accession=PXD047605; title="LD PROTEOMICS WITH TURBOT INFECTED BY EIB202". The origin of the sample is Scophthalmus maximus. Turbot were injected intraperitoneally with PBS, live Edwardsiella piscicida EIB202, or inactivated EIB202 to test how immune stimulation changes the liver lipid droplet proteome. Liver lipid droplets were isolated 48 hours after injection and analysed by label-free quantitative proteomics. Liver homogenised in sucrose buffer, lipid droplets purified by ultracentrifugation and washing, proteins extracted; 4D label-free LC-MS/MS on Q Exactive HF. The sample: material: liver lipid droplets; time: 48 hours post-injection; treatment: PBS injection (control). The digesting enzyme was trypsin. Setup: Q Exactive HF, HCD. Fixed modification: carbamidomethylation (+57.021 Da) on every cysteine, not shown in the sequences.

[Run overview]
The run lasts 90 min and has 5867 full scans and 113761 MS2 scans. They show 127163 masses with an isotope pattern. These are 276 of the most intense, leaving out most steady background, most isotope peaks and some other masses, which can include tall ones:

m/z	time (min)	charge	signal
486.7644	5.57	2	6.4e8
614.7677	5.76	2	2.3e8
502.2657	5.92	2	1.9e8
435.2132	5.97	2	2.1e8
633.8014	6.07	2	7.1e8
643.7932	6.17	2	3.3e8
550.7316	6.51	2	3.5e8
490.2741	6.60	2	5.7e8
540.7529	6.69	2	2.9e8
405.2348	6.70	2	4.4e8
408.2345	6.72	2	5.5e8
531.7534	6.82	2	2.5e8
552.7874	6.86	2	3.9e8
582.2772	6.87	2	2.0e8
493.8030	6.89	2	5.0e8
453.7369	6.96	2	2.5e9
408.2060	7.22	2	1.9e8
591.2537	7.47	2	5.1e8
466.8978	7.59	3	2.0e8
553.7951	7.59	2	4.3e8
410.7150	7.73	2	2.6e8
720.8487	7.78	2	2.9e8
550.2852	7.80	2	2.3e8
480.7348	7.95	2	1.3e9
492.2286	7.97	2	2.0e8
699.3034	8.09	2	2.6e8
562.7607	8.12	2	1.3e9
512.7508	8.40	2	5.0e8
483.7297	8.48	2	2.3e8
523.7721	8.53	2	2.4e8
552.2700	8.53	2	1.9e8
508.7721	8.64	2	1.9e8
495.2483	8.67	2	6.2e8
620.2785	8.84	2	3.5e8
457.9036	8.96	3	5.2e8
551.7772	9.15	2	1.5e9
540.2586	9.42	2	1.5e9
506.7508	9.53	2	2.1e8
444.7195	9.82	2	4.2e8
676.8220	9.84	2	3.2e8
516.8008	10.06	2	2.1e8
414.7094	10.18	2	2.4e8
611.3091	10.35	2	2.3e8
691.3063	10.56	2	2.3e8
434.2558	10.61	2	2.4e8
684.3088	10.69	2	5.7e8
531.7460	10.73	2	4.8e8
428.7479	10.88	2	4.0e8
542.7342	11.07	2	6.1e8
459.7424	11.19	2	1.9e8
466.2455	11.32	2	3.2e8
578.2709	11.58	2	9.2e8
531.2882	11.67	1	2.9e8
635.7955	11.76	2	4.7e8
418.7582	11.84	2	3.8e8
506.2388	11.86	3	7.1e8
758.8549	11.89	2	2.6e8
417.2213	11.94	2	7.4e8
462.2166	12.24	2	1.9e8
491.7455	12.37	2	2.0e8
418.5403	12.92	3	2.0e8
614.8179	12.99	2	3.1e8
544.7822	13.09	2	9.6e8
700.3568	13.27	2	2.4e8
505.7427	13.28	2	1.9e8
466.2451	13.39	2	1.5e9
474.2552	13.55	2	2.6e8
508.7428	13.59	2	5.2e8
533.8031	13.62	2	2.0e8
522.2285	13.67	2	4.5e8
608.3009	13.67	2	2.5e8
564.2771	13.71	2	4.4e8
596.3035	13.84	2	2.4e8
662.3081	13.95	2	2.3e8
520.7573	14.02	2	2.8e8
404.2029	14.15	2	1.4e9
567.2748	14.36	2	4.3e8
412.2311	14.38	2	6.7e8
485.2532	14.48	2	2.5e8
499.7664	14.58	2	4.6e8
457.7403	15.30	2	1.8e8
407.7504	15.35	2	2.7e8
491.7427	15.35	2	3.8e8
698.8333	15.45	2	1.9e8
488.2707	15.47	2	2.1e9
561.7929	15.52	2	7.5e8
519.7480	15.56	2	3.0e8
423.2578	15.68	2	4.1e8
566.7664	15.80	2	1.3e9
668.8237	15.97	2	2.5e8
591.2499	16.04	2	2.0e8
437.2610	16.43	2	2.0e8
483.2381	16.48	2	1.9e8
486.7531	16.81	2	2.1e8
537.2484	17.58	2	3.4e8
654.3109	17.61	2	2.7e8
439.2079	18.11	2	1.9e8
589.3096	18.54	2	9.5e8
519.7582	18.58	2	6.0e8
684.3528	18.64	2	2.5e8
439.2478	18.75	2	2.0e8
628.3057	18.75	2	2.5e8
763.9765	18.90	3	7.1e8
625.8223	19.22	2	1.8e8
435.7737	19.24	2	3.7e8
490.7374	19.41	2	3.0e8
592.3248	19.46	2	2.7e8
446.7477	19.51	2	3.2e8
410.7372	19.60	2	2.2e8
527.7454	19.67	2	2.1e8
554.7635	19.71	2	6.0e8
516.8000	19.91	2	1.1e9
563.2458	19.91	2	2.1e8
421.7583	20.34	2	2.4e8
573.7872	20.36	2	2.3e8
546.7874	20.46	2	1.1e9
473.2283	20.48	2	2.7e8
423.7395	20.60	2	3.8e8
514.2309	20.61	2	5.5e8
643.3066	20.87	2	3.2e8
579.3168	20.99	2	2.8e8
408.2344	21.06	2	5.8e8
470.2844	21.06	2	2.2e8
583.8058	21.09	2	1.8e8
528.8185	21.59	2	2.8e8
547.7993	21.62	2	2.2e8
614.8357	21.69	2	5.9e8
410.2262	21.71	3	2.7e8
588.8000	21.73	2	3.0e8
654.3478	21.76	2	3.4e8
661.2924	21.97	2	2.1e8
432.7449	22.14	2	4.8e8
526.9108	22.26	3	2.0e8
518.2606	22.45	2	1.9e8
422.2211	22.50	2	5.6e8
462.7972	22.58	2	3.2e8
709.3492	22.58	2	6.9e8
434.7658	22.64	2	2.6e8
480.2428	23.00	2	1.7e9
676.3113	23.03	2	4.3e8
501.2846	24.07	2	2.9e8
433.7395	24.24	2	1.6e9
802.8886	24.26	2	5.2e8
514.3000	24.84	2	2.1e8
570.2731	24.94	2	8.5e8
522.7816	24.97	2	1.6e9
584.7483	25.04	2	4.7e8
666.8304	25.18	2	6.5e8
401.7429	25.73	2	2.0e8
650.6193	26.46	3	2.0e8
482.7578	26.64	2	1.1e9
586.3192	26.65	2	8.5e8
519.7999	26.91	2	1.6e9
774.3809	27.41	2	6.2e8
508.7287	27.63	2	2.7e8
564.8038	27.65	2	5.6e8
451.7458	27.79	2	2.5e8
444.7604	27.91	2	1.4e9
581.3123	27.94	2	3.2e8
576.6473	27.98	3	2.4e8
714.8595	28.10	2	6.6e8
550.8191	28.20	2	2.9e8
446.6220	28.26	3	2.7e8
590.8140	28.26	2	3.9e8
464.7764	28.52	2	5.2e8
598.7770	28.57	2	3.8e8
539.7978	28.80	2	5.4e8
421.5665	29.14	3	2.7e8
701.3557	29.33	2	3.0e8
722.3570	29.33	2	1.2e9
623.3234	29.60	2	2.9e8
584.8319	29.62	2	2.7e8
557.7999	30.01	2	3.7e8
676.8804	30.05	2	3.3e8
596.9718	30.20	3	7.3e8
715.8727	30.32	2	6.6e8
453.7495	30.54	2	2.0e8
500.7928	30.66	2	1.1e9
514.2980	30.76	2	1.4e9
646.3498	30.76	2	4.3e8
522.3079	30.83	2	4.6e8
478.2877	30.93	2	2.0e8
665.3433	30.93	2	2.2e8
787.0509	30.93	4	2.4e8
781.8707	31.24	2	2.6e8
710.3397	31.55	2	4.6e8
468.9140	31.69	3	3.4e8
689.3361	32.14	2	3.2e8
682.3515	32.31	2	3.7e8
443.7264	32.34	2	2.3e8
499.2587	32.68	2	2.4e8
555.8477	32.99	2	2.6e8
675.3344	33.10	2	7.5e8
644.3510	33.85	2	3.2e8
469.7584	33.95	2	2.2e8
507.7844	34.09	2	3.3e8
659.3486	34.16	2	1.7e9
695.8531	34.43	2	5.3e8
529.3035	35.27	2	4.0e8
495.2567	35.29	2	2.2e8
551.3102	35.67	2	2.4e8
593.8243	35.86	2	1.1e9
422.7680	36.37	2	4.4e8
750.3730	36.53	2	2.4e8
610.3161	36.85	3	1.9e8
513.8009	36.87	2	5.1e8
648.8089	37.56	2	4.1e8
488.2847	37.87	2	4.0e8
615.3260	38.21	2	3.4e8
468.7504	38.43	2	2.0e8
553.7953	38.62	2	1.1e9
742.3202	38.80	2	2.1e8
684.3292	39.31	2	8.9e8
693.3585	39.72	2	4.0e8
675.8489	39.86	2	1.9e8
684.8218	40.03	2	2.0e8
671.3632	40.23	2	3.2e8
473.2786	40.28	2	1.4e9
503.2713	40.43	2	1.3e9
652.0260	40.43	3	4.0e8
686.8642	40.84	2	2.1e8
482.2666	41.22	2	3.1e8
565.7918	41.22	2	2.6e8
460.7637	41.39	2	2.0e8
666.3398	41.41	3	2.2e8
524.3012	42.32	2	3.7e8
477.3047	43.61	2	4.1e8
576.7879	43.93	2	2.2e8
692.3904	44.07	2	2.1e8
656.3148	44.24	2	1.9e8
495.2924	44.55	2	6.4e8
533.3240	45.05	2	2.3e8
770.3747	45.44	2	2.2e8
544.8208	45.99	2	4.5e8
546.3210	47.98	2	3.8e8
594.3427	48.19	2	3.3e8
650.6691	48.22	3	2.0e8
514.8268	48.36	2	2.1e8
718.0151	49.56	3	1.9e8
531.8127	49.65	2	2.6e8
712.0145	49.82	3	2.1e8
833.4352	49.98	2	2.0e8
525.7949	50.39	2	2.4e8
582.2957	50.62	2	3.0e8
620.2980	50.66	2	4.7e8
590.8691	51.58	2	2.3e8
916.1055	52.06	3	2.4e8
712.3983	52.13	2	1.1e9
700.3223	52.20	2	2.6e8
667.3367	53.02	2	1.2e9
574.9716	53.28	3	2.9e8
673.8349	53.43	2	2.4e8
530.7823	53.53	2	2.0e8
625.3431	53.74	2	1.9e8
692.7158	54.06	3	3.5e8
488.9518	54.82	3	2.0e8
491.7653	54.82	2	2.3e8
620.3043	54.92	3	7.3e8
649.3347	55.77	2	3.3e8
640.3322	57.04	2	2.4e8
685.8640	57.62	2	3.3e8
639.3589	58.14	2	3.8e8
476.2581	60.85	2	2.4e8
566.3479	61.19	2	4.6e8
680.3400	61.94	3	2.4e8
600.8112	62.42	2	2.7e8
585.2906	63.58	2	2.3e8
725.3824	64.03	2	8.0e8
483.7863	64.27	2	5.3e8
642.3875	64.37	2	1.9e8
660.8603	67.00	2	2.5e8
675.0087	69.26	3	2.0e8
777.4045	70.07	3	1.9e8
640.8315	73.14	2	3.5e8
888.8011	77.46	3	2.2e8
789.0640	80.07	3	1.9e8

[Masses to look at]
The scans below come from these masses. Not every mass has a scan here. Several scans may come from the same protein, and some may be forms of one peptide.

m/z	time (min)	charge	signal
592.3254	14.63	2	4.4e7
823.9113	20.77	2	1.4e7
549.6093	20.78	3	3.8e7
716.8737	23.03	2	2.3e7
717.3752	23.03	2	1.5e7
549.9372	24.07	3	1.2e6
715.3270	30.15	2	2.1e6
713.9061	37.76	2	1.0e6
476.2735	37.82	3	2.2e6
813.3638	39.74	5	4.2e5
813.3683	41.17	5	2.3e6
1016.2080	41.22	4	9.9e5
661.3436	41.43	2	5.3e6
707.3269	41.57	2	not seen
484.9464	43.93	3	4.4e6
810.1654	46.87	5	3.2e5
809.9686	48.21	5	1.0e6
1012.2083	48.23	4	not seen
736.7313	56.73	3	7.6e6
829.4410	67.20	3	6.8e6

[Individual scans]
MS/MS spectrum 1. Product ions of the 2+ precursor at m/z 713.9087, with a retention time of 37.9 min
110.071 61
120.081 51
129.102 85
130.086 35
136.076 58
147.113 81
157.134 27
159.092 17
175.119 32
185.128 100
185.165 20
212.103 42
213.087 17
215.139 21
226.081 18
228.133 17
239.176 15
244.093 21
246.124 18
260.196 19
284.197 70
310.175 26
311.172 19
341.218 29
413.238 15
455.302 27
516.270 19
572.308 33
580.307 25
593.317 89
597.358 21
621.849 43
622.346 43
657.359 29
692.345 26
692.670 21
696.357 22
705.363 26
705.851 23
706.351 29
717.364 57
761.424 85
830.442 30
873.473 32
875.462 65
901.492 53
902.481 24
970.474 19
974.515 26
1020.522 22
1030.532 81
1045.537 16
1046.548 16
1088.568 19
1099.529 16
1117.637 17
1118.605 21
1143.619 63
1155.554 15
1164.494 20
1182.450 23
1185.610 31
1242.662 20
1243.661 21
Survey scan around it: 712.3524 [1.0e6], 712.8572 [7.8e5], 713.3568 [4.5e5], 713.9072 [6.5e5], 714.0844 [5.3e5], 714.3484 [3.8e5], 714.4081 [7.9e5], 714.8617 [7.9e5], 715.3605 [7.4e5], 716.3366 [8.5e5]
Assigned peaks:
185.128 b(2)
129.102 y(1)-H2O
1030.532 y(9)
147.113 y(1)
284.197 b(3)
1143.619 y(10)
110.071 immonium H
136.076 immonium Y
717.364 y(6)
901.492 y(8)
622.346 y(11) 2+ isotope
621.849 y(11) 2+
130.086 y(1)-NH3
572.308 y(10) 2+
830.442 y(7)
657.359 y(12) 2+
157.134 a(2)
310.175 y(2)
580.307 y(5)
597.358 b(6)
1243.661 y(11) isotope
1242.662 y(11)
1117.637 b(11)
413.238 int(AVIE)
Interpretation: IAVIEALHQAAYK (99%)

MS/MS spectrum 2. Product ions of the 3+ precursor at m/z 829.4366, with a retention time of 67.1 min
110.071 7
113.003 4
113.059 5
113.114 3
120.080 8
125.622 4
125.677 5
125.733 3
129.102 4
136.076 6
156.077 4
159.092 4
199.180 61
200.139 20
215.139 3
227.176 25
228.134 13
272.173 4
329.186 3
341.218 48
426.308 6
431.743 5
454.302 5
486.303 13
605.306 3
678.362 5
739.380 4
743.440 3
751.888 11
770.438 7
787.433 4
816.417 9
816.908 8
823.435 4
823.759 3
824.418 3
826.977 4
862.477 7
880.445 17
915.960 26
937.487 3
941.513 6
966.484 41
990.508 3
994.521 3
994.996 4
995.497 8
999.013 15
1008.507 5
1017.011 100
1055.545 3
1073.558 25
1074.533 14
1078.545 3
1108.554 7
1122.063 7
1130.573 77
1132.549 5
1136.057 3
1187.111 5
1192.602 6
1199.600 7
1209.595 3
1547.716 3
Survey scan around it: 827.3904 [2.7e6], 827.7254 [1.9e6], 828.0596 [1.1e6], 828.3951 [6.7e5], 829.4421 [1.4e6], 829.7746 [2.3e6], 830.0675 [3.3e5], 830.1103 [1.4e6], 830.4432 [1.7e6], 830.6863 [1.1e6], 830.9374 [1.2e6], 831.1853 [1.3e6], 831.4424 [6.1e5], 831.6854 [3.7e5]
Assigned peaks:
1017.011 y(17) 2+
1130.573 y(19) 2+
199.180 a(2)
341.218 b(3)
966.484 y(16) 2+
915.960 y(15) 2+
227.176 b(2)
1073.558 y(18) 2+
200.139 int(IN-CO)
880.445 y(14) 2+
228.134 int(IN)
486.303 y(4)
751.888 y(12) 2+
816.417 y(13) 2+
120.080 immonium F
1122.063 y(19)-NH3 2+
1199.600 y(10)
426.308 a(4)
1008.507 y(17)-NH3 2+
678.362 y(11) 2+
1187.111 y(20) 2+
454.302 b(4)
823.435 p-H2O 3+
787.433 y(7)
159.092 immonium W
272.173 y(2)
823.759 p-NH3 3+
215.139 int(IT)
Interpretation: LINITTAQEFRPWEVSDLTPR (99%)

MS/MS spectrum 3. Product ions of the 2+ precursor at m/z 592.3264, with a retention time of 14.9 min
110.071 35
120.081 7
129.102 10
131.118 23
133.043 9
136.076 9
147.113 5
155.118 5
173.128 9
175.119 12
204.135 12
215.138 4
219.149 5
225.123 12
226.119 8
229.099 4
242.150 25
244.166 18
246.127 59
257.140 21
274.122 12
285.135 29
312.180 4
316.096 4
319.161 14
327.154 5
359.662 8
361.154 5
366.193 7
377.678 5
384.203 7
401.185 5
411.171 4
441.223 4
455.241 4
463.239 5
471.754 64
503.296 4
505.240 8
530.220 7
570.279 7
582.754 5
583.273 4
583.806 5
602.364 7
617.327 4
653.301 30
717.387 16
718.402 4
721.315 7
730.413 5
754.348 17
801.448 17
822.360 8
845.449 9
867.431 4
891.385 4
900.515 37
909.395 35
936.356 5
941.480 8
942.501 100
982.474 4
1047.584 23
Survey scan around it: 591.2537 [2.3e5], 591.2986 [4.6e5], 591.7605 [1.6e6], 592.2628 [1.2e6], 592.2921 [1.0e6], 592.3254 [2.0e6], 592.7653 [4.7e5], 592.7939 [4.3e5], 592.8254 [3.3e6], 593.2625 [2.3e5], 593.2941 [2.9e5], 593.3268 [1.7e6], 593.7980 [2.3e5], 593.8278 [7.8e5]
Assigned peaks:
942.501 y(8)
471.754 y(8) 2+
242.150 b(2)
717.387 y(6)
175.119 y(1)
225.123 b(2)-NH3
845.449 y(7)
602.364 y(5)
583.806 p-NH3 2+
463.239 y(8)-NH3 2+
503.296 y(4)
Interpretation: LQPQDVQVTR (99%)

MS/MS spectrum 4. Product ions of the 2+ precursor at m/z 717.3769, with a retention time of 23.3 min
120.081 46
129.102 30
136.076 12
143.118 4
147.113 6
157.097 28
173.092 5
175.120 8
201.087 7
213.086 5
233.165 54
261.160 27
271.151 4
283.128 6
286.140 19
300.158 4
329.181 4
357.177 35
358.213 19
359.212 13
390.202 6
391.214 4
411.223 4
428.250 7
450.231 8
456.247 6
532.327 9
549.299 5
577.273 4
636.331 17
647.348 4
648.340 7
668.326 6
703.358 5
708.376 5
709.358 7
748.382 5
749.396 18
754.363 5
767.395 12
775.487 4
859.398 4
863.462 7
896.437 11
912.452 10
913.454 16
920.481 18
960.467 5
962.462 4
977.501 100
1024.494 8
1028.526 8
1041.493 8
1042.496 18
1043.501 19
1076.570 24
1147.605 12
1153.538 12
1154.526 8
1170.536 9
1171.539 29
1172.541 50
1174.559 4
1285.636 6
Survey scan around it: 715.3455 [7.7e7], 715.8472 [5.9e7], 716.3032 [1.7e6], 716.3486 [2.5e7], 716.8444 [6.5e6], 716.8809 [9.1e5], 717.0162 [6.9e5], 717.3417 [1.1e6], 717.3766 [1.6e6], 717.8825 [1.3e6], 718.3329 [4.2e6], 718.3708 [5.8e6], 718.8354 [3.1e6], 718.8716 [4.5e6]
Assigned peaks:
977.501 y(10)
357.177 b(4)
129.102 a(2)
157.097 b(2)
1076.570 y(11)
286.140 b(3)
920.481 y(9)
636.331 y(6)
1147.605 y(12)
450.231 y(4)
175.120 y(1)
428.250 a(5)
863.462 y(8)
456.247 b(5)
960.467 y(10)-NH3
549.299 y(5)
329.181 a(4)
300.158 int(VEA)
Interpretation: GVEAVGGNLSVTSSR isolated at M+1 (99%)

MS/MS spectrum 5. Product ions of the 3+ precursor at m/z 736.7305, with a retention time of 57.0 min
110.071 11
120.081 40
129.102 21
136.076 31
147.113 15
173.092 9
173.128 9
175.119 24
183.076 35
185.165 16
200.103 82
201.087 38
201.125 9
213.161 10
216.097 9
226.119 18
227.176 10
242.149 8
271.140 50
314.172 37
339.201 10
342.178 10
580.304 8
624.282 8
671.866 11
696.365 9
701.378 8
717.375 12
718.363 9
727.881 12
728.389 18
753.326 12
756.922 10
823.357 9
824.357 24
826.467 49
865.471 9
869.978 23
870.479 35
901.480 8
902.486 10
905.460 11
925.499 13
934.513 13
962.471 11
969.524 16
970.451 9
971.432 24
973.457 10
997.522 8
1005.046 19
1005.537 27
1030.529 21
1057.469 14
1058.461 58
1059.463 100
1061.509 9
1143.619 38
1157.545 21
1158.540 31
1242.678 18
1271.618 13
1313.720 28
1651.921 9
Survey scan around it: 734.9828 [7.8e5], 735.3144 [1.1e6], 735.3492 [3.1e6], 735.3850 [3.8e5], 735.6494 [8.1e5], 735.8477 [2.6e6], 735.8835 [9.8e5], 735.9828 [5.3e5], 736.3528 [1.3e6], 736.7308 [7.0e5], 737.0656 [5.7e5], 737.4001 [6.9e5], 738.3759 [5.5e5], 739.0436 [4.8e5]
Against scan 1, the neutral mass is about 781.37 Da heavier. Recurring here: scan 1's y(1), y(5), y(6), y(8), y(9), y(10) and y(11).
Assigned peaks:
200.103 b(2)
271.140 b(3)
826.467 y(15) 2+
1143.619 y(10)
314.172 int(IEA)
183.076 b(2)-NH3
870.479 y(16) 2+ isotope
136.076 immonium Y
1313.720 y(12)
869.978 y(16) 2+
129.102 y(1)-H2O
1030.529 y(9)
1005.046 y(19) 2+
1242.678 y(11)
969.524 y(18) 2+
147.113 y(1)
925.499 y(17)-NH3 2+
717.375 y(6)
110.071 immonium H
342.178 b(4)
339.201 int(PQI)
1651.921 y(15)
580.304 y(5)
901.480 y(8)
Interpretation: AQAAQSPQIAVIEALHQAAYK (99%)

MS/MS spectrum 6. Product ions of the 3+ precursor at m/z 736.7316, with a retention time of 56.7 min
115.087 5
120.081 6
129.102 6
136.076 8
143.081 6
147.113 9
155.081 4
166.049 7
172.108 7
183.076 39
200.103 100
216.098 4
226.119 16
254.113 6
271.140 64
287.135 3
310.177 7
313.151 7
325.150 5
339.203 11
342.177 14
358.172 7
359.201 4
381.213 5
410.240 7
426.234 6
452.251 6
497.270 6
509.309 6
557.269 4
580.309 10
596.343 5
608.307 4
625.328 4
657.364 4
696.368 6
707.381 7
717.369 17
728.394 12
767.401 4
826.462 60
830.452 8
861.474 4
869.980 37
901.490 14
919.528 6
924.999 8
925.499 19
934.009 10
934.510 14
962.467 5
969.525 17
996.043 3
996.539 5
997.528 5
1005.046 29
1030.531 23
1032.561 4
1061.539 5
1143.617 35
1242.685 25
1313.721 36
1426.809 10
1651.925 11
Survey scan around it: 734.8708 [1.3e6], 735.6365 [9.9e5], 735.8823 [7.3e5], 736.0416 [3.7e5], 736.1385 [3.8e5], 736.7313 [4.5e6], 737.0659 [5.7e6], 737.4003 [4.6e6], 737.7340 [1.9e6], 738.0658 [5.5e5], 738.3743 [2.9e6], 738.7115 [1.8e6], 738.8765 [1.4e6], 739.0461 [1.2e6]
Same precursor as scan 5 and at about the same time. Recurring here: that scan's y(10), y(11), y(12), y(15), y(15) 2+, y(16) 2+, y(18) 2+ and y(19) 2+.
Assigned peaks:
200.103 b(2)
271.140 b(3)
826.462 y(15) 2+
183.076 b(2)-NH3
869.980 y(16) 2+
1313.721 y(12)
1143.617 y(10)
1005.046 y(19) 2+
1242.685 y(11)
1030.531 y(9)
925.499 y(17)-NH3 2+
969.525 y(18) 2+
717.369 y(6)
226.119 int(PQ)
934.510 y(17) 2+ isotope
342.177 b(4)
901.490 y(8)
1651.925 y(15)
339.203 int(PQI)
934.009 y(17) 2+
1426.809 y(13)
580.309 y(5)
147.113 y(1)
830.452 y(7)
136.076 immonium Y
924.999 y(17)-H2O 2+
410.240 int(PQIA)
358.172 int(AAQS)
172.108 a(2)
313.151 int(QSP)
310.177 y(2)
426.234 int(SPQI)
452.251 y(4)
509.309 int(PQIAV)
254.113 b(3)-NH3
129.102 y(1)-H2O
143.081 int(AA)
996.539 y(19)-NH3 2+
381.213 y(3)
325.150 b(4)-NH3
115.087 int(AA-CO)
216.098 int(QS)
657.364 y(12) 2+
557.269 b(6)
996.043 y(19)-H2O 2+
287.135 int(AQS)
Interpretation: AQAAQSPQIAVIEALHQAAYK (99%)

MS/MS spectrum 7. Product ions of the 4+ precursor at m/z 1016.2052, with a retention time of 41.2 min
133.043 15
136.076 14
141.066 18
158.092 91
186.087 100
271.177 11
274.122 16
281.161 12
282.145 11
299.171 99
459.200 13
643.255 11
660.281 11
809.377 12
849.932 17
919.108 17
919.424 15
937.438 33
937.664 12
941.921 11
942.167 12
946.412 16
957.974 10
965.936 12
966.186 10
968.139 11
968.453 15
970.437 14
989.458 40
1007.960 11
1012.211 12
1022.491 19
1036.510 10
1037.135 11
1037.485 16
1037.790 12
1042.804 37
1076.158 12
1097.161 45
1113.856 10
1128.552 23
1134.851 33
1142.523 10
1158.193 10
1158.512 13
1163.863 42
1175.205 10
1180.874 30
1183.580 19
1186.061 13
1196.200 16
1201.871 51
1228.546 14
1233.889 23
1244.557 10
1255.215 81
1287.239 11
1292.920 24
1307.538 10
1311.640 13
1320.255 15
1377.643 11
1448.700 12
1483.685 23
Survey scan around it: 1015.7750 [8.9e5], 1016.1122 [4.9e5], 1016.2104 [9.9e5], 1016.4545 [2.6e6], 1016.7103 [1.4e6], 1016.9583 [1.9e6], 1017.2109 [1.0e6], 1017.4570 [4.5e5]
Assigned peaks:
186.087 b(2)
299.171 b(3)
158.092 a(2)
1255.215 y(31) 3+
1201.871 y(30) 3+
1097.161 y(27) 3+
1163.863 y(29) 3+
989.458 y(25) 3+
1042.804 y(26) 3+
1134.851 y(28) 3+
937.438 y(8)
1292.920 y(32) 3+
1483.685 y(25) 2+
1128.552 y(19) 2+
1183.580 y(10)
849.932 y(14) 2+
274.122 int(LC)
919.424 y(8)-H2O
133.043 immonium C(cam)
136.076 immonium Y
1186.061 y(20) 2+
459.200 b(4)
1311.640 y(11)
281.161 b(3)-H2O
1448.700 y(12)
809.377 y(7)
660.281 b(6)
271.177 a(3)
643.255 b(6)-NH3
282.145 b(3)-NH3
1377.643 y(23) 2+
1307.538 b(22) 2+
957.974 y(16) 2+
1036.510 y(9)
Interpretation: NALCNSLYCPDHM(ox)VDNVQSEHLHQFVQNNFTSAR (99%)

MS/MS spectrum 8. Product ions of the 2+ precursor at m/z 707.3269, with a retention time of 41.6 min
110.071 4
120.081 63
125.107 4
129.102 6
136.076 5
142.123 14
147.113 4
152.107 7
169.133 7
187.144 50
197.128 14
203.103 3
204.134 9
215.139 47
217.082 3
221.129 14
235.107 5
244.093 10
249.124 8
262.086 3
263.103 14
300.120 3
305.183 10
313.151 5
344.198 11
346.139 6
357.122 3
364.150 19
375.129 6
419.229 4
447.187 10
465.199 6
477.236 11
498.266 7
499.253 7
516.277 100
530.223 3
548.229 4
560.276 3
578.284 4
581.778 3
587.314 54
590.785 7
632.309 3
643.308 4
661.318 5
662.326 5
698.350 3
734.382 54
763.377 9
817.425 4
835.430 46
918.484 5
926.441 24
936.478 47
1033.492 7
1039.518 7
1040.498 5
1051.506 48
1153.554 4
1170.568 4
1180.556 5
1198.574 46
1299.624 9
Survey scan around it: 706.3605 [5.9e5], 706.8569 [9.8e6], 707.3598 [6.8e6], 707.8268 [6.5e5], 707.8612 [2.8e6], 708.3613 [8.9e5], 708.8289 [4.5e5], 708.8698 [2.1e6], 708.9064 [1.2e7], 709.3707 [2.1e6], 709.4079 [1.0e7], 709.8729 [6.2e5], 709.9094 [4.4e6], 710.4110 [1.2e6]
Assigned peaks:
926.441 y(7)
244.093 b(2)
763.377 y(6)
1039.518 y(8)
375.129 b(3)
662.326 y(5)
136.076 immonium Y
1170.568 y(9)
357.122 b(3)-H2O
Interpretation: ENMIYTVDCLR (90%)
Apparently also in the isolation window: LTFDTTFAPNTGK (2+, m/z 706.86): y(1) 147.113, y(2) 204.134, b(2) 215.139, y(3) 305.183, b(4) 477.236, y(5) 516.277, b(5) 578.284, y(6) 587.314, y(7) 734.382, y(8) 835.430, y(9) 936.478, y(10) 1051.506, y(11) 1198.574, y(12) 1299.624

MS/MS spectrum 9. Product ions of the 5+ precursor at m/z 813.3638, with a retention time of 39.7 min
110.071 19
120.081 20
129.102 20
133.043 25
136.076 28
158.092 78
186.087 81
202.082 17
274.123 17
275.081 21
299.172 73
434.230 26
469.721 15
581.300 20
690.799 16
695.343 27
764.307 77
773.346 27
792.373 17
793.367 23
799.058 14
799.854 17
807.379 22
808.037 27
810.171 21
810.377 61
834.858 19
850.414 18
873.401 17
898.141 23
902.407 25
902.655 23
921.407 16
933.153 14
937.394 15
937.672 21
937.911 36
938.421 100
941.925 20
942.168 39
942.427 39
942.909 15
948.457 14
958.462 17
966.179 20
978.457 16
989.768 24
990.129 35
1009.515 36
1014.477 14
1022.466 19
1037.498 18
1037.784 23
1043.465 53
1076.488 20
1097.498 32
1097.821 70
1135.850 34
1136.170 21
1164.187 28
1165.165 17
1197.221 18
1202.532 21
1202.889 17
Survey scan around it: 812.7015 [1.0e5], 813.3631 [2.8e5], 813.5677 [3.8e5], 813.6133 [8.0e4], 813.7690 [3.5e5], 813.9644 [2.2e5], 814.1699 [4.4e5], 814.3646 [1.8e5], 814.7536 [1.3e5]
Against scan 7, this peptide measures about 0.99 Da heavier. Recurring here: that scan's b(2) and b(3). Moved by the same mass, divided by the ion's charge: scan 7's y(7) to 810.377, y(8) to 938.421, y(9) to 1037.498, y(14) 2+ to 850.414, y(16) 2+ to 958.462.
Assigned peaks:
938.421 y(8)
186.087 b(2)
158.092 a(2)
299.172 b(3)
810.377 y(7)
1097.498 y(27) 3+
1164.187 y(29) 3+
136.076 immonium Y
773.346 b(7)
695.343 y(6)
434.230 y(4)
133.043 immonium C(cam)
989.768 y(25) 3+
275.081 int(CN)
120.081 immonium F
581.300 y(5)
1022.466 y(17) 2+
110.071 immonium H
850.414 y(14) 2+
1037.498 y(9)
873.401 y(22) 3+
958.462 y(16) 2+
274.123 int(LC)
792.373 y(7)-H2O
202.082 int(NS)
921.407 y(8)-NH3
469.721 y(8) 2+
Interpretation: NALCNSLYCPDHM(ox)VDNVQSEHLHQFVQN(deam)NFTSAR (80%); or NALCNSLYCPDHM(ox)VDNVQSEHLHQFVQNN(deam)FTSAR (5%)

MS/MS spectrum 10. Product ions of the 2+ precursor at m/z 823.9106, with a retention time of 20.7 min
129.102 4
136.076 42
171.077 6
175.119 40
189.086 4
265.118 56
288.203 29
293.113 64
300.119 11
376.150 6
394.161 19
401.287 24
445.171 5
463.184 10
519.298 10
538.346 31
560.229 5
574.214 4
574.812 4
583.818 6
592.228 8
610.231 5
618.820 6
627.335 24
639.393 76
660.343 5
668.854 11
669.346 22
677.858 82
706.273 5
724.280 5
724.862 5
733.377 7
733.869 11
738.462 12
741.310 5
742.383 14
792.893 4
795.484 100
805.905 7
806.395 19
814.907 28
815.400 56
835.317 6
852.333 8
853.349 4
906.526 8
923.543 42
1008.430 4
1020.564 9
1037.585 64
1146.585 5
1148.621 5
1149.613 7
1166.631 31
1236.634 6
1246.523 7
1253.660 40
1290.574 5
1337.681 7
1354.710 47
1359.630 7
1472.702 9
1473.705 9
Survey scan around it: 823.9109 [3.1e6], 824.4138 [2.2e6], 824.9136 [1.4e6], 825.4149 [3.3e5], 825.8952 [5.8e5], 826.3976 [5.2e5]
Assigned peaks:
795.484 y(7)
677.858 y(12) 2+
639.393 y(5)
293.113 b(2)
1037.585 y(9)
265.118 a(2)
815.400 p-NH3 2+
1354.710 y(12)
136.076 immonium Y
923.543 y(8)
175.119 y(1)
1253.660 y(11)
538.346 y(4)
1166.631 y(10)
288.203 y(2)
814.907 p-H2O 2+
401.287 y(3)
627.335 y(11) 2+
669.346 y(12)-NH3 2+
394.161 b(3)
742.383 y(13) 2+
738.462 y(6)
733.869 y(13)-NH3 2+
668.854 y(12)-H2O 2+
519.298 y(9) 2+
463.184 b(4)-H2O
1473.705 b(13) isotope
1020.564 y(9)-NH3
1472.702 b(13)
592.228 b(5)-H2O
852.333 b(7)
1359.630 b(12)
1337.681 y(12)-NH3
733.377 y(13)-H2O 2+
1246.523 b(11)
376.150 b(3)-H2O
618.820 y(11)-NH3 2+
171.077 int(TS-H2O)
583.818 y(10) 2+
835.317 b(7)-NH3
1236.634 y(11)-NH3
724.280 b(6)
1148.621 y(10)-H2O
706.273 b(6)-H2O
610.231 b(5)
189.086 int(TS)
1008.430 b(9)
574.812 y(10)-H2O 2+
Interpretation: YETSENQGVTHLLR (99%)

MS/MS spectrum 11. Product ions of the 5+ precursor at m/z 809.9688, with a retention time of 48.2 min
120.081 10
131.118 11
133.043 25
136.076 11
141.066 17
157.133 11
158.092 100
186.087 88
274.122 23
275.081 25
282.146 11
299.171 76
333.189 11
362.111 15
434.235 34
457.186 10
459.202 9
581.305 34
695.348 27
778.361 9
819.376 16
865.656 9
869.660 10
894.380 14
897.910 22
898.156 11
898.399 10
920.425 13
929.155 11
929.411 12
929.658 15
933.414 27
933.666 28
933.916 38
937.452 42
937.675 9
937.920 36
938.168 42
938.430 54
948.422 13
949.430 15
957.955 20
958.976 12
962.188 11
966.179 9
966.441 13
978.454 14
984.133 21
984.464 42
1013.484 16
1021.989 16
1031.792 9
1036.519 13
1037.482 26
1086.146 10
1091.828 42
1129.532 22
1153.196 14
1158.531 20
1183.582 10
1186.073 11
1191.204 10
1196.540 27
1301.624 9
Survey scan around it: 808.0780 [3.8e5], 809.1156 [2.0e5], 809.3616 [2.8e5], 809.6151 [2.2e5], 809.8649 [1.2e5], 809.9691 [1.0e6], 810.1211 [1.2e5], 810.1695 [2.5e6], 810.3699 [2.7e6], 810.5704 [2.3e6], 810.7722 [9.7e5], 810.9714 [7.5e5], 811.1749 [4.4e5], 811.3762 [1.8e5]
Compared with scan 7, this peptide measures about 15.98 Da lighter. Recurring here: that scan's b(2), b(3), b(4), y(8), y(9), y(10), y(16) 2+ and y(20) 2+. Shifted by that mass, divided by the ion's charge: scan 7's y(25) 3+ to 984.133, y(26) 3+ to 1037.482, y(27) 3+ to 1091.828, y(28) 3+ to 1129.532, y(29) 3+ to 1158.531.
Assigned peaks:
158.092 a(2)
186.087 b(2)
299.171 b(3)
984.464 y(25) 3+ isotope
937.452 y(8)
1091.828 y(27) 3+
434.235 y(4)
581.305 y(5)
695.348 y(6)
1196.540 y(30) 3+
1037.482 y(26) 3+
133.043 immonium C(cam)
275.081 int(CN)
274.122 int(LC)
1129.532 y(28) 3+
984.133 y(25) 3+
1158.531 y(29) 3+
957.955 y(16) 2+
1021.989 y(17) 2+
1013.484 y(17)-NH3 2+
362.111 int(CNS)
920.425 y(8)-NH3
1036.519 y(9)
136.076 immonium Y
282.146 b(3)-NH3
333.189 y(3)
1186.073 y(20) 2+
120.081 immonium F
1183.582 y(10)
459.202 b(4)
Interpretation: NALCNSLYCPDHMVDNVQSEHLHQFVQNNFTSAR (99%)

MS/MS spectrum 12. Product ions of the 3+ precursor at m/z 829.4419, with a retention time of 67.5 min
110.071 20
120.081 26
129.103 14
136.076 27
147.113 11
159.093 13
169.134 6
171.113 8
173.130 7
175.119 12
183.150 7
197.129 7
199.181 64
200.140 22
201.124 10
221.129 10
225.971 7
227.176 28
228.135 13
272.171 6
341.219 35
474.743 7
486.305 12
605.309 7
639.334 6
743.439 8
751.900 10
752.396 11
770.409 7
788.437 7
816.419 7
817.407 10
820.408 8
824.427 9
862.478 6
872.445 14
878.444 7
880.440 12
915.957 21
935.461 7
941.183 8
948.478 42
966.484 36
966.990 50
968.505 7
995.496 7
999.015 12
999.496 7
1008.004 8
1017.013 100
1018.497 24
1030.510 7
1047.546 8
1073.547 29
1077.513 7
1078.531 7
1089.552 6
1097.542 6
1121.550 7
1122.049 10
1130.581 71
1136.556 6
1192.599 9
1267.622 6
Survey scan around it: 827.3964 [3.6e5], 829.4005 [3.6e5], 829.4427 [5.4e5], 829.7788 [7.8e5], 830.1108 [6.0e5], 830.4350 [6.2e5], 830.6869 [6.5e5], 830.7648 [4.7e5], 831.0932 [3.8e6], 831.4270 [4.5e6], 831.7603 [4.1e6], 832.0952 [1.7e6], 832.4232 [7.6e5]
Same precursor as scan 2 and at about the same time. Recurring here: scan 2's y(12) 2+, y(13) 2+, y(14) 2+, y(15) 2+, y(16) 2+, y(17) 2+, y(18) 2+ and y(19) 2+.
Assigned peaks:
1017.013 y(17) 2+
1130.581 y(19) 2+
199.181 a(2)
966.990 y(16) 2+ isotope
966.484 y(16) 2+
341.219 b(3)
1073.547 y(18) 2+
227.176 b(2)
120.081 immonium F
200.140 int(IN-CO)
915.957 y(15) 2+
159.093 immonium W
228.135 int(IN)
486.305 y(4)
880.440 y(14) 2+
175.119 y(1)
752.396 y(12) 2+ isotope
1122.049 y(19)-NH3 2+
751.900 y(12) 2+
1008.004 y(17)-H2O 2+
770.409 y(7)-NH3
816.419 y(13) 2+
1121.550 y(19)-H2O 2+
272.171 y(2)
Interpretation: LINITTAQEFRPWEVSDLTPR (99%)

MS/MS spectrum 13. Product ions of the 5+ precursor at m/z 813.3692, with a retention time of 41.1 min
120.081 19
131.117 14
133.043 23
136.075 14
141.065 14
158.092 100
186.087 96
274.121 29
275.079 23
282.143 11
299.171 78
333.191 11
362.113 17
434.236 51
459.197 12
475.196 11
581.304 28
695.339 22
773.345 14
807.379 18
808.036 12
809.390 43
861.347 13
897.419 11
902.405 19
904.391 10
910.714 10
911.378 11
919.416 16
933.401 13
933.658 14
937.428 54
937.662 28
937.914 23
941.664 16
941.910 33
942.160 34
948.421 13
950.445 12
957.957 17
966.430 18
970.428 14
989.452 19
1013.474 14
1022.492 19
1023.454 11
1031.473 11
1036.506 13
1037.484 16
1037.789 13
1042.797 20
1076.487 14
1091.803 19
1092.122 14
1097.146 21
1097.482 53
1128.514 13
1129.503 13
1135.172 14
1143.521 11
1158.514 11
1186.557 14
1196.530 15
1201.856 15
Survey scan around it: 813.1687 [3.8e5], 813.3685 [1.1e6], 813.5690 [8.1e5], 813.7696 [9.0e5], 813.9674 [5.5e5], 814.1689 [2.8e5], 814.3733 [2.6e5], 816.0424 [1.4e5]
Assigned peaks:
158.092 a(2)
186.087 b(2)
299.171 b(3)
937.428 y(8)
1097.482 y(27) 3+ isotope
434.236 y(4)
809.390 y(7)
274.121 int(LC)
581.304 y(5)
275.079 int(CN)
133.043 immonium C(cam)
695.339 y(6)
1097.146 y(27) 3+
1042.797 y(26) 3+
989.452 y(25) 3+
120.081 immonium F
362.113 int(CNS)
957.957 y(16) 2+
919.416 b(8)-NH3
1201.856 y(30) 3+
773.345 b(7)
1013.474 y(17)-NH3 2+
136.075 immonium Y
1036.506 y(9)
459.197 b(4)
282.143 b(3)-NH3
475.196 int(LCNS)
333.191 y(3)
Interpretation: NALCNSLYCPDHM(ox)VDNVQSEHLHQFVQNNFTSAR isolated at M+1 (60%); or NALCNSLYCPDHM(ox)VDNVQ(deam)SEHLHQFVQNNFTSAR (10%); or NALCNSLYCPDHM(ox)VDN(deam)VQSEHLHQFVQNNFTSAR (10%)

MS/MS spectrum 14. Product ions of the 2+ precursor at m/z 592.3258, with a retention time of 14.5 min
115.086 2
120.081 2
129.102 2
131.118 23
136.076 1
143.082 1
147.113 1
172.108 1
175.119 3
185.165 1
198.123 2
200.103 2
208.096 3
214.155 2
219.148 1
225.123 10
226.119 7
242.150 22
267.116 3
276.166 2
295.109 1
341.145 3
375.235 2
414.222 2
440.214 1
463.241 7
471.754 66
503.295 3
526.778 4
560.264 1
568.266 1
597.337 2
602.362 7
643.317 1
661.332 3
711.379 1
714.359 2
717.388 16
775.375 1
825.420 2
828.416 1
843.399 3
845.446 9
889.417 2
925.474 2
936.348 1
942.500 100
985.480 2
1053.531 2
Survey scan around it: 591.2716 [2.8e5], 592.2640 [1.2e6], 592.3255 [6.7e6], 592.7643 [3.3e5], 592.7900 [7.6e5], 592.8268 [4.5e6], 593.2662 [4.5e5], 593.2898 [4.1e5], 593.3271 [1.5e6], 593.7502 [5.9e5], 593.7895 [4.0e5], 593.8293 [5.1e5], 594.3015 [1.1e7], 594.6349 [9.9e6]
The same precursor as scan 3 and at about the same time. Shared peaks include scan 3's b(2), y(1), y(4), y(5), y(6), y(7), y(8) and y(8) 2+.
Assigned peaks:
942.500 y(8)
471.754 y(8) 2+
242.150 b(2)
717.388 y(6)
225.123 b(2)-NH3
845.446 y(7)
602.362 y(5)
226.119 int(QP)
463.241 y(8)-NH3 2+
526.778 y(9)-H2O 2+
175.119 y(1)
503.295 y(4)
341.145 int(PQD)
214.155 a(2)
1053.531 y(9)-NH3
925.474 y(8)-NH3
276.166 y(2)
198.123 int(QP-CO)
375.235 y(3)
414.222 y(7)-H2O 2+
828.416 y(7)-NH3
440.214 int(PQDV)
Interpretation: LQPQDVQVTR (99%)

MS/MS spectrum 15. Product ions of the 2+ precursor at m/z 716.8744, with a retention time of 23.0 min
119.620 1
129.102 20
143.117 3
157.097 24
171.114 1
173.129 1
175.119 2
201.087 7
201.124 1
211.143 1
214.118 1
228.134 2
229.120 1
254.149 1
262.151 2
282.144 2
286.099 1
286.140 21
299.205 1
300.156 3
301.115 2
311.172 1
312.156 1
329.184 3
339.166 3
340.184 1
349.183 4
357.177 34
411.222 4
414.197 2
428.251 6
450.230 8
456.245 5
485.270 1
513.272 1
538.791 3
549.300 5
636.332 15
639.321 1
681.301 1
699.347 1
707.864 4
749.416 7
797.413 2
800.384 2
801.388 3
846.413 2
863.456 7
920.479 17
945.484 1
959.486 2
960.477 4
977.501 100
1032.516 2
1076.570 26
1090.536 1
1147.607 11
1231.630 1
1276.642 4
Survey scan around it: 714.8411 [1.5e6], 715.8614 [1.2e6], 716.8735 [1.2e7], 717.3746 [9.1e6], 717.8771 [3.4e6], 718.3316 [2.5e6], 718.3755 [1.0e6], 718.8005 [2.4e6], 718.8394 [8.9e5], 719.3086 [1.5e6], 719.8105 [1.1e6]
Assigned peaks:
977.501 y(10)
357.177 b(4)
1076.570 y(11)
157.097 b(2)
286.140 b(3)
129.102 a(2)
920.479 y(9)
636.332 y(6)
1147.607 y(12)
450.230 y(4)
749.416 y(7)
201.087 int(EA)
863.456 y(8)
428.251 a(5)
549.300 y(5)
456.245 b(5)
349.183 y(3)
1276.642 y(13)
960.477 y(10)-NH3
707.864 p-H2O 2+
300.156 int(VEA)
538.791 y(11) 2+
339.166 b(4)-H2O
143.117 int(AV-CO)
329.184 a(4)
175.119 y(1)
282.144 int(VEA-H2O)
228.134 int(NL)
959.486 y(10)-H2O
262.151 y(2)
797.413 b(9)
171.114 int(AV)
229.120 int(VE)
173.129 int(LS-CO)
201.124 int(LS)
513.272 b(6)
214.118 int(VGG)
485.270 a(6)
Interpretation: GVEAVGGNLSVTSSR (99%)

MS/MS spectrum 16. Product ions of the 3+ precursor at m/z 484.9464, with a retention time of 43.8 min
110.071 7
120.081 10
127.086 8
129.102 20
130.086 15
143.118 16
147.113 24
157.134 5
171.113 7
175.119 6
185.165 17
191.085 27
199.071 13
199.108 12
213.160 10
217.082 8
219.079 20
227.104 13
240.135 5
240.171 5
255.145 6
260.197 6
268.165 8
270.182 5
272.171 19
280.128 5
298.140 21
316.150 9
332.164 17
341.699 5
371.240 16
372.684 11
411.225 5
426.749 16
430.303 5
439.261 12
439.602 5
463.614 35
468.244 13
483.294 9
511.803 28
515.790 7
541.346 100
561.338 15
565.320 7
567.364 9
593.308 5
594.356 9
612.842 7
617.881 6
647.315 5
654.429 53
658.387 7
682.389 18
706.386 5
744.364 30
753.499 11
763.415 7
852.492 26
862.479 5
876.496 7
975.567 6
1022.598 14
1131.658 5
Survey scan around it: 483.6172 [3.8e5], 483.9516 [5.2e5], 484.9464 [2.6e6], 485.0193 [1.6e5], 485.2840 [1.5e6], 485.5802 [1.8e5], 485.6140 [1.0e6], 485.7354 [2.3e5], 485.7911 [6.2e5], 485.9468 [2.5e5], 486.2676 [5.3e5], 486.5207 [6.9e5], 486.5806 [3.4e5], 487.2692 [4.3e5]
Assigned peaks:
463.614 p-CH4SO 3+
511.803 y(10) 2+
191.085 a(2)
852.492 y(8)
147.113 y(1)
219.079 b(2)
129.102 y(1)-H2O
682.389 y(6)
332.164 b(3)
426.749 y(8) 2+
130.086 y(1)-NH3
561.338 y(11) 2+
1022.598 y(10)
567.364 y(5)
483.294 y(9) 2+
268.165 b(3)-CH4SO
110.071 immonium H
617.881 y(12) 2+
260.197 y(2)
270.182 int(LVG)
341.699 y(6) 2+
430.303 y(4)
Interpretation: M(ox)ALVGLGIDHAVLK (99%)

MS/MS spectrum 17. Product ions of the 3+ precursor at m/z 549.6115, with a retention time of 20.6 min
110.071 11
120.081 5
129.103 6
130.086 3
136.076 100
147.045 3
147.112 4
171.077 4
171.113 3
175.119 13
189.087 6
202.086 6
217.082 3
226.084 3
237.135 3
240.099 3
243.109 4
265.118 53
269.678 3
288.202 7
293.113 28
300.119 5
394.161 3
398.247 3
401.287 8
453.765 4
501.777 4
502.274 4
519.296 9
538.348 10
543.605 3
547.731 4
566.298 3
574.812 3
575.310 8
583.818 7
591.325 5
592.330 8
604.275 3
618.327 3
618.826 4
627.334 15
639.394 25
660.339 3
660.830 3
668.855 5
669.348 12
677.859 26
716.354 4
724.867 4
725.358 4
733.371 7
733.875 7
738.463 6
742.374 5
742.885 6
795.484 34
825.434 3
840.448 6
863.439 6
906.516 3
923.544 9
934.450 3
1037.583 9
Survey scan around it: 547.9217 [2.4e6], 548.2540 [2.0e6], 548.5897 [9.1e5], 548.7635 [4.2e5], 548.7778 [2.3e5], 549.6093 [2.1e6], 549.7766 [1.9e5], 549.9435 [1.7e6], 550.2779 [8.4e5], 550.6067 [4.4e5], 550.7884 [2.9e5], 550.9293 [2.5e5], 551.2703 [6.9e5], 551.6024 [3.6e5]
The same neutral mass as scan 10, at another charge and at about the same time. The peaks in common include scan 10's y(7), y(8), y(9), y(9) 2+, y(10) 2+, y(11) 2+, y(12) 2+ and y(13) 2+.
Assigned peaks:
136.076 immonium Y
265.118 a(2)
795.484 y(7)
293.113 b(2)
677.859 y(12) 2+
639.394 y(5)
627.334 y(11) 2+
175.119 y(1)
669.348 y(12)-NH3 2+
110.071 immonium H
538.348 y(4)
1037.583 y(9)
923.544 y(8)
519.296 y(9) 2+
401.287 y(3)
575.310 y(10)-NH3 2+
733.875 y(13)-H2O 2+ isotope
288.202 y(2)
733.371 y(13)-H2O 2+
583.818 y(10) 2+
738.463 y(6)
189.087 int(TS)
742.374 y(13) 2+
668.855 y(12)-H2O 2+
618.826 y(11)-NH3 2+
171.077 int(TS-H2O)
453.765 y(8)-NH3 2+
243.109 int(NQ)
574.812 y(10)-H2O 2+
398.247 y(7) 2+
543.605 p-H2O 3+
217.082 int(SE)
906.516 y(8)-NH3
618.327 y(11)-H2O 2+
269.678 y(4) 2+
394.161 b(3)
Interpretation: YETSENQGVTHLLR (99%)

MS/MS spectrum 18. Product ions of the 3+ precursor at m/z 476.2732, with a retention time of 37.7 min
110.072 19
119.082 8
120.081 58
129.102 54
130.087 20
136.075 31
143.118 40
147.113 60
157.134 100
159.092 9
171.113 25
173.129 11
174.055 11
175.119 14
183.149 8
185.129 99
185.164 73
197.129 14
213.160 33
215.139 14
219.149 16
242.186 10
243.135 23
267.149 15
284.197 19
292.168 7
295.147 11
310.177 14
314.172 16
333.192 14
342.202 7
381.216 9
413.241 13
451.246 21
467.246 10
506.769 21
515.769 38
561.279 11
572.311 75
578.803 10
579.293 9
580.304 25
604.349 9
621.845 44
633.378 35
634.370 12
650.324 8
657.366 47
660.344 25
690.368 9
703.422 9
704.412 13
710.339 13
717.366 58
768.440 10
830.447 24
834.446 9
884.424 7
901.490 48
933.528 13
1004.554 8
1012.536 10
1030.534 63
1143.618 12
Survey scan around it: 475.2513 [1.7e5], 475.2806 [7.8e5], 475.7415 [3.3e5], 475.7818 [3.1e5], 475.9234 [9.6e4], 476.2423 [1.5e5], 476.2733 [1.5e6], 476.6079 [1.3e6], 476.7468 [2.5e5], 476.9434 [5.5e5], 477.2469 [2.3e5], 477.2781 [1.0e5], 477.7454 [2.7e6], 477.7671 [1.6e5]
Same neutral mass as scan 1, in a different charge state and at about the same time. The peaks in common include scan 1's y(6), y(7), y(8), y(9), y(10), y(10) 2+, y(11) 2+ and y(12) 2+.
Assigned peaks:
157.134 a(2)
185.129 b(2)
572.311 y(10) 2+
185.164 int(VI-CO)
1030.534 y(9)
147.113 y(1)
717.366 y(6)
129.102 y(1)-H2O
901.490 y(8)
657.366 y(12) 2+
621.845 y(11) 2+
143.118 int(AV-CO)
515.769 y(9) 2+
213.160 int(VI)
136.075 immonium Y
580.304 y(5)
171.113 int(AV)
830.447 y(7)
243.135 int(IE)
506.769 y(9)-H2O 2+
451.246 y(8) 2+
130.087 y(1)-NH3
110.072 immonium H
284.197 b(3)
314.172 int(IEA)
310.177 y(2)
215.139 int(IE-CO)
413.241 int(AVIE)
1143.618 y(10)
381.216 y(3)
342.202 int(VIE)
Interpretation: IAVIEALHQAAYK (99%)

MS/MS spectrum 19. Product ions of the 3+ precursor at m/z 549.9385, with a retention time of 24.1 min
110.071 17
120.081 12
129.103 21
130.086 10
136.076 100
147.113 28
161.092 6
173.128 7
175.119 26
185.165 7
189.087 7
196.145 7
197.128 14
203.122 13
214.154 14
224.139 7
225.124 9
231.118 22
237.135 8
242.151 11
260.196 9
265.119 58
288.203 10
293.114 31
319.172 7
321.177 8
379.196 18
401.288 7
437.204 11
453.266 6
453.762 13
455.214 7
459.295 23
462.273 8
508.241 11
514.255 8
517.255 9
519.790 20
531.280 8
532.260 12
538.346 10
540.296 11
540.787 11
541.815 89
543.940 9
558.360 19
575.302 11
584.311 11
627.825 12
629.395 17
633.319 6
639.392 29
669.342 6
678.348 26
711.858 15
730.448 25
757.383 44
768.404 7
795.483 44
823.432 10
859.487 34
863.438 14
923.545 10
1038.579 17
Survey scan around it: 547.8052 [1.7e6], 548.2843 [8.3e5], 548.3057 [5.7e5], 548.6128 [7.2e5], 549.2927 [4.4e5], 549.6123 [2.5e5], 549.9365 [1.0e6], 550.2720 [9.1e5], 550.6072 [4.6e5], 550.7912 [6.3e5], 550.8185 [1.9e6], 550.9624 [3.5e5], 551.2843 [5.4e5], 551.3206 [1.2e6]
Against scan 17, the neutral mass is about 0.98 Da heavier. The peaks in common include scan 17's b(2), y(1), y(2), y(3), y(4), y(5), y(7) and y(8). Moved by the same mass, divided by the ion's charge: scan 17's y(9) to 1038.579, y(9) 2+ to 519.790, y(10) 2+ to 584.311, y(11) 2+ to 627.825, y(12) 2+ to 678.348.
Assigned peaks:
136.076 immonium Y
265.119 a(2)
795.483 y(7)
293.114 b(2)
639.392 y(5)
175.119 y(1)
678.348 y(12) 2+
519.790 y(9) 2+
110.071 immonium H
1038.579 y(9)
453.762 y(8)-NH3 2+
627.825 y(11) 2+
584.311 y(10) 2+
575.302 y(10)-H2O 2+
288.203 y(2)
923.545 y(8)
538.346 y(4)
543.940 p-H2O 3+
462.273 y(8) 2+
189.087 int(TS)
401.288 y(3)
161.092 int(TS-CO)
669.342 y(12)-H2O 2+
453.266 y(8)-H2O 2+
Interpretation: YETSEN(deam)QGVTHLLR (99%)

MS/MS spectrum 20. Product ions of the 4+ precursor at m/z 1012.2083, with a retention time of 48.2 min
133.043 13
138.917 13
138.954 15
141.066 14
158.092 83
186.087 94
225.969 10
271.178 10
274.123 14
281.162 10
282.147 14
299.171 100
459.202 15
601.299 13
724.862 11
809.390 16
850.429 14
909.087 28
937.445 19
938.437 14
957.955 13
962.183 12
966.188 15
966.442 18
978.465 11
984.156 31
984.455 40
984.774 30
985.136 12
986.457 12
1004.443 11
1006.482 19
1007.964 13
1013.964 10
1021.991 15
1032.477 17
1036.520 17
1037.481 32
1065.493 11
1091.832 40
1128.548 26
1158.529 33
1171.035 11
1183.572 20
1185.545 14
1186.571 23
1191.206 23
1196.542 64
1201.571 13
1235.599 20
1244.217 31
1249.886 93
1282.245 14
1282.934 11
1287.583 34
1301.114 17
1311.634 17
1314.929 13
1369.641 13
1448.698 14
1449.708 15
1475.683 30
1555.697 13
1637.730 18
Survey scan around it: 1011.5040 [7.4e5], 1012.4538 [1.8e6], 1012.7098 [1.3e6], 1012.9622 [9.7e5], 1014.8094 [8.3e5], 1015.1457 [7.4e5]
The same neutral mass as scan 11, in a different charge state and at about the same time. Recurring here: that scan's y(9), y(10), y(16) 2+, y(17) 2+, y(26) 3+, y(27) 3+, y(29) 3+ and y(30) 3+.
Assigned peaks:
299.171 b(3)
186.087 b(2)
1249.886 y(31) 3+
158.092 a(2)
1196.542 y(30) 3+
1091.832 y(27) 3+
1287.583 y(32) 3+
1158.529 y(29) 3+
1037.481 y(26) 3+
1475.683 y(25) 2+
1128.548 y(19) 2+
1235.599 y(21) 2+
1183.572 y(10)
937.445 y(8)
1311.634 y(11)
1301.114 y(22) 2+
1036.520 y(9)
809.390 y(7)
1449.708 y(12) isotope
1021.991 y(17) 2+
459.202 b(4)
282.147 b(3)-NH3
274.123 int(LC)
1448.698 y(12)
133.043 immonium C(cam)
1369.641 y(23) 2+
957.955 y(16) 2+
1555.697 y(26) 2+
724.862 y(12) 2+
271.178 a(3)
281.162 b(3)-H2O
Interpretation: NALCNSLYCPDHMVDNVQSEHLHQFVQNNFTSAR (99%)

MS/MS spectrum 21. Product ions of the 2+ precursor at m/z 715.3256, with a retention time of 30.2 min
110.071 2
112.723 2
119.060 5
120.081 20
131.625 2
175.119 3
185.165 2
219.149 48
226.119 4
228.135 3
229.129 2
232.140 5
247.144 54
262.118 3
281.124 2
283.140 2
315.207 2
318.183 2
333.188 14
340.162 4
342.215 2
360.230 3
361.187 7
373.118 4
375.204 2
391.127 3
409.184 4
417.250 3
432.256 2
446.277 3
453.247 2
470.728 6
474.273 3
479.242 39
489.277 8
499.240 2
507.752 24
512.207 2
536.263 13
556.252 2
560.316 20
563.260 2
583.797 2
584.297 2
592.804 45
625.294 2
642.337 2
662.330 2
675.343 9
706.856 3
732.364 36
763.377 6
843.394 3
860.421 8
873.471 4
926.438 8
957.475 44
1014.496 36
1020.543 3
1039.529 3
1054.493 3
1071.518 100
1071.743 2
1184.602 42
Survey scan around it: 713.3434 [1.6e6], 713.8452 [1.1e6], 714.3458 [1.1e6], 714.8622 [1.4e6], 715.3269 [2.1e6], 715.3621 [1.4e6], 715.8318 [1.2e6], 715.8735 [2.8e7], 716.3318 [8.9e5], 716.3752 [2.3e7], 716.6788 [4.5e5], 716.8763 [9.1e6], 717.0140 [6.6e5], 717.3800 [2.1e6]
Compared with scan 8, the neutral mass is about 16.00 Da heavier. Recurring here: scan 8's y(5), y(6), y(7) and y(8). Shifted by that mass: that scan's b(3) to 391.127.
Assigned peaks:
926.438 y(7)
763.377 y(6)
373.118 b(3)-H2O
391.127 b(3)
1039.529 y(8)
175.119 y(1)
662.330 y(5)
563.260 y(4)
Interpretation: ENM(ox)IYTVDCLR (90%)
Apparently also in the isolation window: FVIGGPQGDAGVTGR (2+, m/z 715.87): y(2) 232.140, b(2) 247.144, y(3) 333.188, b(3) 360.230, b(4) 417.250, y(4) 432.256, b(5) 474.273, y(5) 489.277, y(6) 560.316, y(7) 675.343, y(8) 732.364, y(9) 860.421, y(10) 957.475, y(11) 1014.496, y(12) 1071.518, y(13) 1184.602

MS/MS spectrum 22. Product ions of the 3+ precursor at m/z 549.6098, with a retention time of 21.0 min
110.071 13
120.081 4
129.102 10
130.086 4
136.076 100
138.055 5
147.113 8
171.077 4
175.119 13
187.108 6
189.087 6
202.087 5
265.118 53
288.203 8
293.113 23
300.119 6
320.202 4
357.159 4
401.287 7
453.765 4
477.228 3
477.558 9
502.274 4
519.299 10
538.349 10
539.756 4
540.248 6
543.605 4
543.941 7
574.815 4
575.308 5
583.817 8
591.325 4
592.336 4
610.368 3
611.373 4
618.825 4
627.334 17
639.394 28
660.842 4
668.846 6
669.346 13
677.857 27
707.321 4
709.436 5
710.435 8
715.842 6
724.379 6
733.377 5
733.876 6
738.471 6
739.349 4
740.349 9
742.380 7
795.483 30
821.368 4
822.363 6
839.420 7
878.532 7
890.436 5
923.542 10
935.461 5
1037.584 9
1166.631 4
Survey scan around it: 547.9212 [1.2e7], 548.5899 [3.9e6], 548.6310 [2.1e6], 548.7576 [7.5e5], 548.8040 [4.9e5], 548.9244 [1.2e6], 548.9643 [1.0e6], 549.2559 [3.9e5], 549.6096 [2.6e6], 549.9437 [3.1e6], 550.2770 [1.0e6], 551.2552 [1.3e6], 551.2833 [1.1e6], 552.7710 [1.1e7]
Same neutral mass as scan 10, at another charge and at about the same time. Shared peaks include that scan's y(8), y(9), y(9) 2+, y(10), y(10) 2+, y(11) 2+, y(12) 2+ and y(13) 2+.
Assigned peaks:
136.076 immonium Y
265.118 a(2)
795.483 y(7)
639.394 y(5)
677.857 y(12) 2+
293.113 b(2)
627.334 y(11) 2+
110.071 immonium H
175.119 y(1)
669.346 y(12)-NH3 2+
538.349 y(4)
923.542 y(8)
519.299 y(9) 2+
1037.584 y(9)
288.203 y(2)
583.817 y(10) 2+
401.287 y(3)
543.941 p-H2O 3+ isotope
742.380 y(13) 2+
668.846 y(12)-H2O 2+
733.876 y(13)-H2O 2+ isotope
189.087 int(TS)
733.377 y(13)-H2O 2+
575.308 y(10)-NH3 2+
574.815 y(10)-H2O 2+
453.765 y(8)-NH3 2+
543.605 p-H2O 3+
320.202 y(5) 2+
618.825 y(11)-NH3 2+
171.077 int(TS-H2O)
1166.631 y(10)
Interpretation: YETSENQGVTHLLR (99%)

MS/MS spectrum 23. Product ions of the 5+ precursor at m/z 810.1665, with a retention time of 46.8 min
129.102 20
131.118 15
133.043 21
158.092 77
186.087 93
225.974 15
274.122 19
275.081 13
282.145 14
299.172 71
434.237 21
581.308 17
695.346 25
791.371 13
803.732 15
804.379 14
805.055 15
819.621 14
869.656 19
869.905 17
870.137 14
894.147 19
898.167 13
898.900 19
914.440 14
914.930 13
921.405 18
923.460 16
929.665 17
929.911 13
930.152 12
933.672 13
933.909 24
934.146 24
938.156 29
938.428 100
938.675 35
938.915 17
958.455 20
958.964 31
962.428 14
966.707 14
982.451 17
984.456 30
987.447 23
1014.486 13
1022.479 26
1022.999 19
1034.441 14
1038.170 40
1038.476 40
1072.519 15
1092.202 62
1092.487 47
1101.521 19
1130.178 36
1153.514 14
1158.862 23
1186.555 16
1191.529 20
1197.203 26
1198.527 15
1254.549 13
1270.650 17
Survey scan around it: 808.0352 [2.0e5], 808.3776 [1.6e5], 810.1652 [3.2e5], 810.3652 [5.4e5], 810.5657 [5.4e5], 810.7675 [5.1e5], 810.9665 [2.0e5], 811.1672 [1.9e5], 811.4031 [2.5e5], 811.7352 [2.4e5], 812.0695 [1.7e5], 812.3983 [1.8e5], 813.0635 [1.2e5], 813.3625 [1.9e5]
Compared with scan 11, the neutral mass is about 0.99 Da heavier. Recurring here: that scan's b(2), b(3), y(4), y(5) and y(6). Moved by the same mass, divided by the ion's charge: that scan's y(8) to 938.428, y(16) 2+ to 958.455, y(17) 2+ to 1022.479, y(20) 2+ to 1186.555, y(25) 3+ to 984.456.
Assigned peaks:
938.428 y(8)
186.087 b(2)
158.092 a(2)
299.172 b(3)
958.964 y(16) 2+ isotope
984.456 y(25) 3+
1022.479 y(17) 2+
695.346 y(6)
1158.862 y(29) 3+
133.043 immonium C(cam)
434.237 y(4)
958.455 y(16) 2+
921.405 y(8)-NH3
581.308 y(5)
1186.555 y(20) 2+
282.145 b(3)-NH3
914.930 y(15) 2+
791.371 y(20) 3+
Interpretation: NALCNSLYCPDHMVDNVQSEHLHQFVQN(deam)NFTSAR (80%); or NALCNSLYCPDHMVDNVQSEHLHQFVQNN(deam)FTSAR (5%)

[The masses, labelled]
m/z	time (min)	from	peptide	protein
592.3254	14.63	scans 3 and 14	LQPQDVQVTR	Cytochrome b-c1 complex subunit 2 mitochondrial (A0A2U9CLQ3)
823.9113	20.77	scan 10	YETSENQGVTHLLR	Cytochrome b-c1 complex subunit 2 mitochondrial (A0A2U9CLQ3)
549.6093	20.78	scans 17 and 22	YETSENQGVTHLLR	Cytochrome b-c1 complex subunit 2 mitochondrial (A0A2U9CLQ3)
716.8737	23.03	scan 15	GVEAVGGNLSVTSSR	Cytochrome b-c1 complex subunit 2 mitochondrial (A0A2U9CLQ3)
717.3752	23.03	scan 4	GVEAVGGNLSVTSSR isolated at M+1	Cytochrome b-c1 complex subunit 2 mitochondrial (A0A2U9CLQ3)
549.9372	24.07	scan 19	YETSEN(deam)QGVTHLLR	Cytochrome b-c1 complex subunit 2 mitochondrial (A0A2U9CLQ3)
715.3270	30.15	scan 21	ENM(ox)IYTVDCLR	Cytochrome b-c1 complex subunit 2 mitochondrial (A0A2U9CLQ3)
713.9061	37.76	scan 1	IAVIEALHQAAYK	Cytochrome b-c1 complex subunit 2 mitochondrial (A0A2U9CLQ3)
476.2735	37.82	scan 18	IAVIEALHQAAYK	Cytochrome b-c1 complex subunit 2 mitochondrial (A0A2U9CLQ3)
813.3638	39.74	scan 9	NALCNSLYCPDHM(ox)VDNVQSEHLHQFVQN(deam)NFTSAR (site uncertain)	Cytochrome b-c1 complex subunit 2 mitochondrial (A0A2U9CLQ3)
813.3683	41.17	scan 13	NALCNSLYCPDHM(ox)VDNVQSEHLHQFVQNNFTSAR isolated at M+1 (uncertain)	Cytochrome b-c1 complex subunit 2 mitochondrial (A0A2U9CLQ3)
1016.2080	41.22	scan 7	NALCNSLYCPDHM(ox)VDNVQSEHLHQFVQNNFTSAR	Cytochrome b-c1 complex subunit 2 mitochondrial (A0A2U9CLQ3)
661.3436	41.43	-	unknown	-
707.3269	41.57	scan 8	ENMIYTVDCLR	Cytochrome b-c1 complex subunit 2 mitochondrial (A0A2U9CLQ3)
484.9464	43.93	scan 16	M(ox)ALVGLGIDHAVLK	Cytochrome b-c1 complex subunit 2 mitochondrial (A0A2U9CLQ3)
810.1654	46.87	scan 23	NALCNSLYCPDHMVDNVQSEHLHQFVQN(deam)NFTSAR (site uncertain)	Cytochrome b-c1 complex subunit 2 mitochondrial (A0A2U9CLQ3)
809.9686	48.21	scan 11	NALCNSLYCPDHMVDNVQSEHLHQFVQNNFTSAR	Cytochrome b-c1 complex subunit 2 mitochondrial (A0A2U9CLQ3)
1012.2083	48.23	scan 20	NALCNSLYCPDHMVDNVQSEHLHQFVQNNFTSAR	Cytochrome b-c1 complex subunit 2 mitochondrial (A0A2U9CLQ3)
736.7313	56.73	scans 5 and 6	AQAAQSPQIAVIEALHQAAYK	Cytochrome b-c1 complex subunit 2 mitochondrial (A0A2U9CLQ3)
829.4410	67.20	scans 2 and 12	LINITTAQEFRPWEVSDLTPR	Cytochrome b-c1 complex subunit 2 mitochondrial (A0A2U9CLQ3)

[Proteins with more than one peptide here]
- Scans 1, 2, 3, 4, 5, 6, 7, 8, 9, 10, 11, 12, 13, 14, 15, 16, 17, 18, 19, 20, 21, 22 and 23: 9 peptides of Cytochrome b-c1 complex subunit 2 mitochondrial (SMAX5B_020369, A0A2U9CLQ3). These scans cover residues 34-43, 72-85, 103-128, 138-158 and 164-232 of its 454 residues.